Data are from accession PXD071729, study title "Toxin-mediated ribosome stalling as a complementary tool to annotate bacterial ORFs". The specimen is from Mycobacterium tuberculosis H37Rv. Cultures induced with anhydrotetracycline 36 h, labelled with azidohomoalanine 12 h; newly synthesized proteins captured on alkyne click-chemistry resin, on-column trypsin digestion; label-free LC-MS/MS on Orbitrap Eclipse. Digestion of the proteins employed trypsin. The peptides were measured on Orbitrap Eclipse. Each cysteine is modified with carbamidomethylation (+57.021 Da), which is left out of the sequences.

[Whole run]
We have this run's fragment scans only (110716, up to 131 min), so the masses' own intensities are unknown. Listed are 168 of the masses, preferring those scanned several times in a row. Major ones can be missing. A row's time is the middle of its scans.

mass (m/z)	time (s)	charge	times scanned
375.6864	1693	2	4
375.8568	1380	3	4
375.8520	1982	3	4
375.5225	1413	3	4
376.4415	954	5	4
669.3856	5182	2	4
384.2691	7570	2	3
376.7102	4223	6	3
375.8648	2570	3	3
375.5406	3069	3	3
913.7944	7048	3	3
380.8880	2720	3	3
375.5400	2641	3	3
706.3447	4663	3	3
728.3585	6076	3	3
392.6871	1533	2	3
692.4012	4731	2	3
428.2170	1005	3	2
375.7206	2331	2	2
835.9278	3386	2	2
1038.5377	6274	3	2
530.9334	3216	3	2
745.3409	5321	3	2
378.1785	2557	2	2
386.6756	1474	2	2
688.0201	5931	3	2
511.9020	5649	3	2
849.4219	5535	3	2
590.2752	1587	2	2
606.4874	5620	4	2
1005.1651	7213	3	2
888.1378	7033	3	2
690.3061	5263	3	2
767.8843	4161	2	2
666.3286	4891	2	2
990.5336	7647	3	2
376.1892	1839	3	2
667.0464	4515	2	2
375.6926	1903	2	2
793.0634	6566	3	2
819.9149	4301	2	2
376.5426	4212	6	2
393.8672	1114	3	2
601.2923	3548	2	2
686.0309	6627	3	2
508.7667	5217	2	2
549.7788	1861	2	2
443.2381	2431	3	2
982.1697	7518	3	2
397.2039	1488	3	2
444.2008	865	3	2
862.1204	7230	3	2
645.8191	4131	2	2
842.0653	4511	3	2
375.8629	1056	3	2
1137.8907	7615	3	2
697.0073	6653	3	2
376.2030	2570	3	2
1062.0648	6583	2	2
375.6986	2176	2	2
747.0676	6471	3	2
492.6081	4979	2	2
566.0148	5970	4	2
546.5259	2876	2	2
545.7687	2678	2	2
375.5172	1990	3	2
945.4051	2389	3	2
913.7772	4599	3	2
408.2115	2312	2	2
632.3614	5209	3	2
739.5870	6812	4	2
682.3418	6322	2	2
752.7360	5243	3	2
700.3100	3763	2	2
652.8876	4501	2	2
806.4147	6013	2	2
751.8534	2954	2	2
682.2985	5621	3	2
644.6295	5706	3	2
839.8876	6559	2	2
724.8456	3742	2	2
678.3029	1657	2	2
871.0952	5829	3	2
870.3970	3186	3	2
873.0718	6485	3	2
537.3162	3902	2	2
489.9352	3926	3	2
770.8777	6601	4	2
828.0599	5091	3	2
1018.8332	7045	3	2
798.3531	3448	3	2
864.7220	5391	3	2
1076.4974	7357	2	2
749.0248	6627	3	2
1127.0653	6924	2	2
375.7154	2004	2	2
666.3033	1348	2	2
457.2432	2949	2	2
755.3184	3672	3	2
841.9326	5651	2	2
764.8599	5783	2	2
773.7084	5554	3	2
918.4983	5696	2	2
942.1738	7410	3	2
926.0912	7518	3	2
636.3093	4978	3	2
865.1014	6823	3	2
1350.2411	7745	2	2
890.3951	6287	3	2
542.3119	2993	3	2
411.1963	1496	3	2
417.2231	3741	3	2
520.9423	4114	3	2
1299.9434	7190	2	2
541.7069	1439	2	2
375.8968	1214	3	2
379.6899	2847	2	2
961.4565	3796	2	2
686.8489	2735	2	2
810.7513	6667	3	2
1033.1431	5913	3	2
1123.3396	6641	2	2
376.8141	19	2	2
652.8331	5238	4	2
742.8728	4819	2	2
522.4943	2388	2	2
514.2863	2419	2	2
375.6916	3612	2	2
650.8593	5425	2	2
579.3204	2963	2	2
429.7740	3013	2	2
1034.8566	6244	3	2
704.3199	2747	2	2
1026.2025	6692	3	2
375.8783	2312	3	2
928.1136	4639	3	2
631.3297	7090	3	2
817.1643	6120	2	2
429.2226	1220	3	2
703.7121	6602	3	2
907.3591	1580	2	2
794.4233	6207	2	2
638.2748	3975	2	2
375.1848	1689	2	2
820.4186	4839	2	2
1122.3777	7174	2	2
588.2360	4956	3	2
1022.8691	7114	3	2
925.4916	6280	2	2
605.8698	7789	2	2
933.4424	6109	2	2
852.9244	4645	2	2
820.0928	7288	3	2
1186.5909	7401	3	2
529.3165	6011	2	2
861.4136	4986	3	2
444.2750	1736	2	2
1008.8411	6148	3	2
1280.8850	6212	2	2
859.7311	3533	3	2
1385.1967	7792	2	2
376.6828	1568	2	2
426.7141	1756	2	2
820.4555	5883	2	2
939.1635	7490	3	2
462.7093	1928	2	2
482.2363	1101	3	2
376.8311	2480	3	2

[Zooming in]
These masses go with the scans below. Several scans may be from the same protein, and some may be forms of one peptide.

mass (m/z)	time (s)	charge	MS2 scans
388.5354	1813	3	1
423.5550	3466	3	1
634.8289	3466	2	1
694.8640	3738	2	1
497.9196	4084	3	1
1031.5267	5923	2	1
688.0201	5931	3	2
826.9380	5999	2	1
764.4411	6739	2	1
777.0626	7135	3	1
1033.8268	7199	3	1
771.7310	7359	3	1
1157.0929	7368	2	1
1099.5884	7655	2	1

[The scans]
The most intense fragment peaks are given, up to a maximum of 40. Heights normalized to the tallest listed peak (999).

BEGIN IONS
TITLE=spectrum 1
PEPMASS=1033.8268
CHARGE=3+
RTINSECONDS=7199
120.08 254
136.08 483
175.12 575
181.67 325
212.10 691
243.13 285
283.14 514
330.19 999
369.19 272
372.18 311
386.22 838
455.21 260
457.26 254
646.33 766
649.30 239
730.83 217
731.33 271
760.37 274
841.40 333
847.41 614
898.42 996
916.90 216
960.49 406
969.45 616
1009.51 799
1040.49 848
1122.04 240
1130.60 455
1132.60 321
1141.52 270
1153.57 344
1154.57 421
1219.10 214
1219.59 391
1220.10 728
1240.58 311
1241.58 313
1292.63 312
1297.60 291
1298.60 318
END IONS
Matched peaks: 175.12 (y1 +R), 841.40 (y7), 898.42 (y8 +G), 969.45 (y9 +A), 1040.49 (y10 +A), 1153.57 (y11 +I), 1141.52 (b11), 1240.58 (b12 +V), 1297.60 (b13 +G), 649.30 (b13++), 730.83 (b14++ +Y), 1122.04 (y21-NH3++), 372.18 (LEE internal), 136.08 (immonium Y), 731.33 (b14++ 13C), 1154.57 (y11 13C), 1241.58 (b12 13C), 1298.60 (b13 13C)
Call: VVIGHCGDSTDVGYLEELIAAGSYLGMDR with an M+2 precursor (highly likely)
Source protein: Phosphotriesterase homology protein (php, P9WHN9)

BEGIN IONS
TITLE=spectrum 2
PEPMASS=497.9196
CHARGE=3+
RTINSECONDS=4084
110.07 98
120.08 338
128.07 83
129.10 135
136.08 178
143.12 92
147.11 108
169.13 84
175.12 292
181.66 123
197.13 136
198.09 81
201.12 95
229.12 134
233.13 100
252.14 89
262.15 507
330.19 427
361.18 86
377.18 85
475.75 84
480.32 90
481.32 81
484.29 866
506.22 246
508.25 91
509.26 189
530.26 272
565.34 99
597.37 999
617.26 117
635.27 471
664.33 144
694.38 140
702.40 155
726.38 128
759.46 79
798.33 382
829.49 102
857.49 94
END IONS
Matched peaks: 175.12 (y1 +R), 262.15 (y2 +S), 377.18 (y3 +D), 506.22 (y4 +E), 635.27 (y5 +E), 798.33 (y6 +Y), 484.29 (b4), 597.37 (b5 +L), 857.49 (b7 +PY), 617.26 (y5-H2O), 201.12 (DL-CO internal), 229.12 (DL internal), 136.08 (immonium Y)
Call: IRVDLPYEEDSR (almost certain)
Source protein: Ribonuclease PH (rph, P9WGZ7)

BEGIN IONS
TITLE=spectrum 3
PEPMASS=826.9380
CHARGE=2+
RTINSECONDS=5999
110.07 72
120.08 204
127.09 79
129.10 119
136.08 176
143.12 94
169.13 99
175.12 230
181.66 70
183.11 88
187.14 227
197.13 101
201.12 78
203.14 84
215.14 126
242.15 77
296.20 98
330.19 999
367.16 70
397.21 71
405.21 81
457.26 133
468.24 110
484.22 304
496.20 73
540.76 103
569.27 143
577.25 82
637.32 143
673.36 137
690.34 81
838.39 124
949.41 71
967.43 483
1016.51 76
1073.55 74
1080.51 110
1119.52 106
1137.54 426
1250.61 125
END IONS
Matched peaks: 203.14 (y2 +LA), 637.32 (b6), 838.39 (b8 +SN), 967.43 (b9 +E), 484.22 (b9++), 540.76 (b10++ +L), 1137.54 (b11 +G), 569.27 (b11++), 949.41 (b9-H2O), 1119.52 (b11-H2O), 110.07 (immonium H)
Call: HPM[Oxidation]LAASNELGLVTLA (highly likely)
Source protein: Glycogen phosphorylase (glgP, P9WMW1)

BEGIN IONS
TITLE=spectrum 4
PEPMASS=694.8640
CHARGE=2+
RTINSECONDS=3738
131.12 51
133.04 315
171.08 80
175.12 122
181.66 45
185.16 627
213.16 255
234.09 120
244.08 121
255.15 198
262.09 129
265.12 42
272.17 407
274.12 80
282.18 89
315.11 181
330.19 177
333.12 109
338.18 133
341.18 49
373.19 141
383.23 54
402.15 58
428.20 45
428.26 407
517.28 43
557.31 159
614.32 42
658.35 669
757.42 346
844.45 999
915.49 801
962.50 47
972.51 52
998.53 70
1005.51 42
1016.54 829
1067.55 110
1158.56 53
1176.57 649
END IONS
Matched peaks: 175.12 (y1 +R), 272.17 (y2 +P), 428.26 (y4 +GV), 557.31 (y5 +E), 658.35 (y6 +T), 757.42 (y7 +V), 844.45 (y8 +S), 915.49 (y9 +A), 1016.54 (y10 +T), 1176.57 (y11 +C), 213.16 (b2 +VL), 373.19 (b3 +C), 255.15 (y2-NH3), 998.53 (y10-H2O), 1158.56 (y11-H2O), 185.16 (a2), 234.09 (CT-CO internal), 244.08 (CT-H2O internal), 262.09 (CT internal), 274.12 (LC internal), 315.11 (CTA-H2O internal), 333.12 (CTA internal), 133.04 (immonium C(cam))
Call: VLCTASVTEGVPR (almost certain)
Source protein: Ribonuclease PH (rph, P9WGZ7)

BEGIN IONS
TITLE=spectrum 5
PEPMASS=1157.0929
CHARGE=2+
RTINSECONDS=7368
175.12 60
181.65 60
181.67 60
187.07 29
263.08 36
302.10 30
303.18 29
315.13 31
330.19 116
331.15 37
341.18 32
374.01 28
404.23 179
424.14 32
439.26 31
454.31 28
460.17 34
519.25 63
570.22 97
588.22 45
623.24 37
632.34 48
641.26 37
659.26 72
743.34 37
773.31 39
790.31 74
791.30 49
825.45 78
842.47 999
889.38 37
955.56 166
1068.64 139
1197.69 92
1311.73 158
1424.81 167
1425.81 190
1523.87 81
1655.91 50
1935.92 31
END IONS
Matched peaks: 175.12 (y1 +R), 303.18 (y2 +Q), 404.23 (y3 +T), 519.25 (y4 +D), 632.34 (y5 +L), 842.47 (y7 +PL), 955.56 (y8 +I), 1068.64 (y9 +L), 1197.69 (y10 +E), 1311.73 (y11 +N), 1424.81 (y12 +L), 1523.87 (y13 +V), 460.17 (b5), 588.22 (b7 +AG), 659.26 (b8 +A), 790.31 (b9 +M), 889.38 (b10 +V), 825.45 (y7-NH3), 570.22 (b7-H2O), 641.26 (b8-H2O), 187.07 (GE internal), 302.10 (GED internal), 315.13 (DAGA internal), 439.26 (PLLD internal), 1425.81 (y12 13C)
Call: ASGEDAGAMVLNELIPLLDTQR (almost certain)
Source protein: Acyl-CoA:diacylglycerol acyltransferase (Rv0774c, I6Y8R4)

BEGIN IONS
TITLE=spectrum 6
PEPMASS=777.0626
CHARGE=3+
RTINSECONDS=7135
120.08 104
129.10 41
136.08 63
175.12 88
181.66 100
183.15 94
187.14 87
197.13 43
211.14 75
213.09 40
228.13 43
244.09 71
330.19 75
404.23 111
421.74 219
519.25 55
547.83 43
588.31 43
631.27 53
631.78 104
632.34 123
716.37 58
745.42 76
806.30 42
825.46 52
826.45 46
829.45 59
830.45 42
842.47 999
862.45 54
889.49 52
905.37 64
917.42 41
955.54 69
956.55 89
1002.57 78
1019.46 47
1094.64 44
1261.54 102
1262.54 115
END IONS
Against scan 5, this peptide measures about 15.99 Da heavier. Shared peaks include scan 5's y1, y3, y4, y5 and y7. Moved by the same mass: that scan's b9 to 806.30, b10 to 905.37.
Matched peaks: 175.12 (y1 +R), 404.23 (y3 +TQ), 519.25 (y4 +D), 632.34 (y5 +L), 745.42 (y6 +L), 842.47 (y7 +P), 421.74 (y7++), 806.30 (b9), 905.37 (b10 +V), 1261.54 (b13 +LNE), 183.15 (IP-CO internal), 211.14 (IP internal), 228.13 (LN internal), 244.09 (NE internal), 1262.54 (b13 13C)
Call: ASGEDAGAM[Oxidation]VLNELIPLLDTQR (highly likely)
Source protein: Acyl-CoA:diacylglycerol acyltransferase (Rv0774c, I6Y8R4)

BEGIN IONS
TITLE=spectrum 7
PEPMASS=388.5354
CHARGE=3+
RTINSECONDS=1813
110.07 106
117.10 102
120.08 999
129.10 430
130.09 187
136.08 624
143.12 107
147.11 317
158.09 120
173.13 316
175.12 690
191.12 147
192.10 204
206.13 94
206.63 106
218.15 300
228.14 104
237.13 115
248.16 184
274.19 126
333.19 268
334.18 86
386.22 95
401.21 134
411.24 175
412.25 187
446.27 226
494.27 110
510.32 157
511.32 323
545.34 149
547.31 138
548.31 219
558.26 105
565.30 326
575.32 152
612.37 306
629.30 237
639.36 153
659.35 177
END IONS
Matched peaks: 175.12 (y1 +R), 386.22 (b4), 158.09 (y1-NH3), 120.08 (immonium F)
Call: RTAGAQFDAAR (about even)
Source protein: Glycogen phosphorylase (glgP, P9WMW1), if the peptide is right

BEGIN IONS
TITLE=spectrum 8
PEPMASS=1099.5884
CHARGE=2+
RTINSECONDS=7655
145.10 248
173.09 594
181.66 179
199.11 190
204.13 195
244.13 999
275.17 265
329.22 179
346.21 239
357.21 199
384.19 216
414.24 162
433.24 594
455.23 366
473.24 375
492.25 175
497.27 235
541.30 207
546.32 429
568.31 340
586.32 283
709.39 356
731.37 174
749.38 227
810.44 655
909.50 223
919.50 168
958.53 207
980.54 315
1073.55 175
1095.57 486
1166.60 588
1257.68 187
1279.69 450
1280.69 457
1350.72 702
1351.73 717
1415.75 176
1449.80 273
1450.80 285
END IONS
Matched peaks: 204.13 (y2 +GK), 275.17 (y3 +A), 346.21 (y4 +A), 433.24 (y5 +S), 546.32 (y6 +L), 709.39 (y7 +Y), 810.44 (y8 +T), 909.50 (y9 +V), 980.54 (y10 +A), 1095.57 (y11 +D), 1166.60 (y12 +A), 1279.69 (y13 +L), 1350.72 (y14 +A), 1449.80 (y15 +V), 173.09 (b2 +TA), 244.13 (b3 +A), 357.21 (b4 +I), 586.32 (b7 +TGA), 749.38 (b8 +Y), 919.50 (b10 +VA), 497.27 (b6-H2O), 568.31 (b7-H2O), 731.37 (b8-H2O), 145.10 (a2), 329.22 (a4), 1280.69 (y13 13C), 1351.73 (y14 13C), 1450.80 (y15 13C)
Call: TAAITGAYVALADAVTYLSAAGK (almost certain)
Source protein: Ribonuclease PH (rph, P9WGZ7)

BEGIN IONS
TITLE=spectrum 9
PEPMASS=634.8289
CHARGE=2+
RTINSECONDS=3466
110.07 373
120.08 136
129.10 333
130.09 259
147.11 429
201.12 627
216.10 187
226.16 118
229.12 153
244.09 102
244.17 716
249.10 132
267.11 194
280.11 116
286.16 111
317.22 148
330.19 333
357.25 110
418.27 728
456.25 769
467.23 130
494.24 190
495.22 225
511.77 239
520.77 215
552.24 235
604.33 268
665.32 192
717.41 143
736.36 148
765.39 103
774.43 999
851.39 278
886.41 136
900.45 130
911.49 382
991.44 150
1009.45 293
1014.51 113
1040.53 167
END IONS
Matched peaks: 147.11 (y1 +K), 317.22 (y3 +GI), 418.27 (y4 +T), 604.33 (y6 +AD), 717.41 (y7 +I), 774.43 (y8 +G), 911.49 (y9 +H), 456.25 (y9++), 1040.53 (y10 +E), 520.77 (y10++), 229.12 (b2 +DI), 495.22 (b4 +EH), 552.24 (b5 +G), 665.32 (b6 +I), 736.36 (b7 +A), 851.39 (b8 +D), 1009.45 (b10 +TG), 129.10 (y1-H2O), 130.09 (y1-NH3), 511.77 (y10-H2O++), 991.44 (b10-H2O), 201.12 (a2), 467.23 (a4), 249.10 (EH-H2O internal), 267.11 (EH internal), 110.07 (immonium H)
Call: DIEHGIADTGIK (almost certain)
Source protein: Phosphotriesterase homology protein (php, P9WHN9)

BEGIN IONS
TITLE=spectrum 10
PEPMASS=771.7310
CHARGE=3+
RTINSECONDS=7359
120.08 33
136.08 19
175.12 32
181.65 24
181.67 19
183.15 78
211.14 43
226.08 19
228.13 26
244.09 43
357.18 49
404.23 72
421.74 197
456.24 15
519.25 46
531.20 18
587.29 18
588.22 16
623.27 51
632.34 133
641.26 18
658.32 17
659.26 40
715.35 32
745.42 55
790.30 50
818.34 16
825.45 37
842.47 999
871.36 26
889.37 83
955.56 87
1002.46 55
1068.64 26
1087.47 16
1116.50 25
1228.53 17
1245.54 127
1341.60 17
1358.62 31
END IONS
The same neutral mass as scan 5, at another charge and at about the same time. Recurring here: scan 5's b10, y1, y3, y4, y5, y7, y8 and y9.
Matched peaks: 175.12 (y1 +R), 404.23 (y3 +TQ), 519.25 (y4 +D), 632.34 (y5 +L), 745.42 (y6 +L), 842.47 (y7 +P), 421.74 (y7++), 955.56 (y8 +I), 1068.64 (y9 +L), 531.20 (b6), 588.22 (b7 +G), 659.26 (b8 +A), 790.30 (b9 +M), 889.37 (b10 +V), 1002.46 (b11 +L), 1116.50 (b12 +N), 1245.54 (b13 +E), 1358.62 (b14 +L), 825.45 (y7-NH3), 641.26 (b8-H2O), 871.36 (b10-H2O), 1341.60 (b14-NH3), 183.15 (IP-CO internal), 211.14 (IP internal), 226.08 (NE-H2O internal), 228.13 (LN internal), 244.09 (NE internal), 357.18 (LNE internal), 456.24 (VLNE internal)
Call: ASGEDAGAMVLNELIPLLDTQR (almost certain)
Source protein: Acyl-CoA:diacylglycerol acyltransferase (Rv0774c, I6Y8R4)

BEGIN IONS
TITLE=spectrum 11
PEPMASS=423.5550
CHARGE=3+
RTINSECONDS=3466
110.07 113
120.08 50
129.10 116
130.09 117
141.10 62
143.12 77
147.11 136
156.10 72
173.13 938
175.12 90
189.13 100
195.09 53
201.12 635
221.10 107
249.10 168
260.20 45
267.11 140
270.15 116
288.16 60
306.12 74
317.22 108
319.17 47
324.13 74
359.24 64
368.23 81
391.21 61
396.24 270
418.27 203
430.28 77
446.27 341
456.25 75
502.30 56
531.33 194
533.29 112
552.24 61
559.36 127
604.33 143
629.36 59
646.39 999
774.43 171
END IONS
The same neutral mass as scan 9, in a different charge state and at about the same time. The peaks in common include that scan's b5, y1, y3, y4, y6, y8 and y9++.
Matched peaks: 147.11 (y1 +K), 260.20 (y2 +I), 317.22 (y3 +G), 418.27 (y4 +T), 533.29 (y5 +D), 604.33 (y6 +A), 774.43 (y8 +GI), 456.25 (y9++ +H), 552.24 (b5), 129.10 (y1-H2O), 130.09 (y1-NH3), 201.12 (a2), 306.12 (EHG-H2O internal), 324.13 (EHG internal), 110.07 (immonium H)
Call: DIEHGIADTGIK (almost certain)
Source protein: Phosphotriesterase homology protein (php, P9WHN9)

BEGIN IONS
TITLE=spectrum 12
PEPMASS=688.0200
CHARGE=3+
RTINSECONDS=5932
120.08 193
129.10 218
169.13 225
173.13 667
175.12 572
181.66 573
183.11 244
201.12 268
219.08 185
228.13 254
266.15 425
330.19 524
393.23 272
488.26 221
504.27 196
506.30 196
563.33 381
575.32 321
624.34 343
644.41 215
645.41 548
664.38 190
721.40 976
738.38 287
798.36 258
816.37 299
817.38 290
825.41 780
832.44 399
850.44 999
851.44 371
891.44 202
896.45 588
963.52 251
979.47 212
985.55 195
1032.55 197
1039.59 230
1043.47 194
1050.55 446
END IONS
Matched peaks: 175.12 (y1 +R), 393.23 (y3 +FA), 506.30 (y4 +L), 563.33 (y5 +G), 664.38 (y6 +T), 721.40 (y7 +G), 850.44 (y8 +E), 963.52 (y9 +I), 1050.55 (y10 +S), 575.32 (y11++ +V), 201.12 (b2 +VT), 816.37 (b9), 832.44 (y8-H2O), 1032.55 (y10-H2O), 183.11 (b2-H2O), 798.36 (b9-H2O), 173.13 (a2), 120.08 (immonium F)
Call: VTGLDADGSPVSIEGTGLFAR (almost certain)
Source protein: Peptide deformylase (def, P9WIJ3)
Probable second peptide in the scan: QVLPALAAEGAM[Oxidation]ASYALSER/3 at m/z 688.69, with 228.13 (b2), 504.27 (y4), 738.38 (y6), 825.41 (y7), 896.45 (y8)

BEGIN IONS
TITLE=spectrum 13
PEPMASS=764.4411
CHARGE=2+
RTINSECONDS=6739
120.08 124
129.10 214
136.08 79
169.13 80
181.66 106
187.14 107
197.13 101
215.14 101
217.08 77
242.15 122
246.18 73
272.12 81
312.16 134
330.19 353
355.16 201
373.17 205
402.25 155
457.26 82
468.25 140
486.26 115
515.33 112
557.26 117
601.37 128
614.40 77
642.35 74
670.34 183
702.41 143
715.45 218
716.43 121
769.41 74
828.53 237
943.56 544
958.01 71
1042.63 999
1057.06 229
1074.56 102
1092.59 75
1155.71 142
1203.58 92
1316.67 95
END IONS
Matched peaks: 402.25 (y4), 515.33 (y5 +I), 614.40 (y6 +V), 715.45 (y7 +T), 828.53 (y8 +L), 943.56 (y9 +D), 1042.63 (y10 +V), 1155.71 (y11 +I), 272.12 (b3 +GVD), 373.17 (b4 +T), 486.26 (b5 +I), 355.16 (b4-H2O), 468.25 (b5-H2O), 129.10 (a2), 187.14 (TI-CO internal), 197.13 (TI-H2O internal), 215.14 (TI internal), 217.08 (DT internal)
Call: GVDTIVDLTVIGLGR (almost certain)
Source protein: Phosphotriesterase homology protein (php, P9WHN9)

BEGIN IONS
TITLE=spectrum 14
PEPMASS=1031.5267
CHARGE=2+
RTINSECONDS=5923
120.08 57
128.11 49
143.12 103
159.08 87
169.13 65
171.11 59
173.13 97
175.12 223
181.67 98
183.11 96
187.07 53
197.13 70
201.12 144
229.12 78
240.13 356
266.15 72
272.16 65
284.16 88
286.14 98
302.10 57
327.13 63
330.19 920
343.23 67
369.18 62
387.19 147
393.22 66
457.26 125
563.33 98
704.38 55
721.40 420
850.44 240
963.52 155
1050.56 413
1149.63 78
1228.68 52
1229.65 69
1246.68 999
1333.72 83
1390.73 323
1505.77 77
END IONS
Same neutral mass as scan 12, at another charge and at about the same time. The peaks in common include scan 12's b2, y1, y3, y5, y7, y8, y9 and y10.
Matched peaks: 175.12 (y1 +R), 393.22 (y3 +FA), 563.33 (y5 +GL), 721.40 (y7 +GT), 850.44 (y8 +E), 963.52 (y9 +I), 1050.56 (y10 +S), 1149.63 (y11 +V), 1246.68 (y12 +P), 1333.72 (y13 +S), 1390.73 (y14 +G), 1505.77 (y15 +D), 201.12 (b2 +VT), 704.38 (y7-NH3), 1228.68 (y12-H2O), 1229.65 (y12-NH3), 183.11 (b2-H2O), 240.13 (b3-H2O), 173.13 (a2), 143.12 (GL-CO internal), 159.08 (TG internal), 169.13 (PV-CO internal), 171.11 (GL internal), 187.07 (DA internal), 197.13 (PV internal), 229.12 (LD internal), 266.15 (SPV-H2O internal), 284.16 (SPV internal), 286.14 (GLD internal), 302.10 (DAD internal), 387.19 (TGLD internal), 120.08 (immonium F)
Call: VTGLDADGSPVSIEGTGLFAR (almost certain)
Source protein: Peptide deformylase (def, P9WIJ3)

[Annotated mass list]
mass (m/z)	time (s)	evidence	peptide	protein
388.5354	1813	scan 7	RTAGAQFDAAR (uncertain)	glgP, if the peptide is right
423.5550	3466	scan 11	DIEHGIADTGIK	php
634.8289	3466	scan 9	DIEHGIADTGIK	php
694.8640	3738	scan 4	VLCTASVTEGVPR	rph
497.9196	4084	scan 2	IRVDLPYEEDSR	rph
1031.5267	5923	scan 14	VTGLDADGSPVSIEGTGLFAR	def
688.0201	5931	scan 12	VTGLDADGSPVSIEGTGLFAR	def
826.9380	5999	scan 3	HPM[Oxidation]LAASNELGLVTLA	glgP
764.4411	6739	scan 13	GVDTIVDLTVIGLGR	php
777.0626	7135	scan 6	ASGEDAGAM[Oxidation]VLNELIPLLDTQR	Acyl-CoA:diacylglycerol acyltransferase (I6Y8R4)
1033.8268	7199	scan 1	VVIGHCGDSTDVGYLEELIAAGSYLGMDR with an M+2 precursor	php
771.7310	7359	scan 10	ASGEDAGAMVLNELIPLLDTQR	Acyl-CoA:diacylglycerol acyltransferase (I6Y8R4)
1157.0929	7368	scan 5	ASGEDAGAMVLNELIPLLDTQR	Acyl-CoA:diacylglycerol acyltransferase (I6Y8R4)
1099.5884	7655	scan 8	TAAITGAYVALADAVTYLSAAGK	rph

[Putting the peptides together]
- Scans 1, 9, 11 and 13: 3 peptides of Phosphotriesterase homology protein (php, P9WHN9). These scans cover residues 61-75, 129-140 and 203-231 of its 326 residues.
- Scans 2, 4 and 8: 3 peptides of Ribonuclease PH (rph, P9WGZ7). These scans cover residues 39-51, 129-151 and 174-185 of its 259 residues.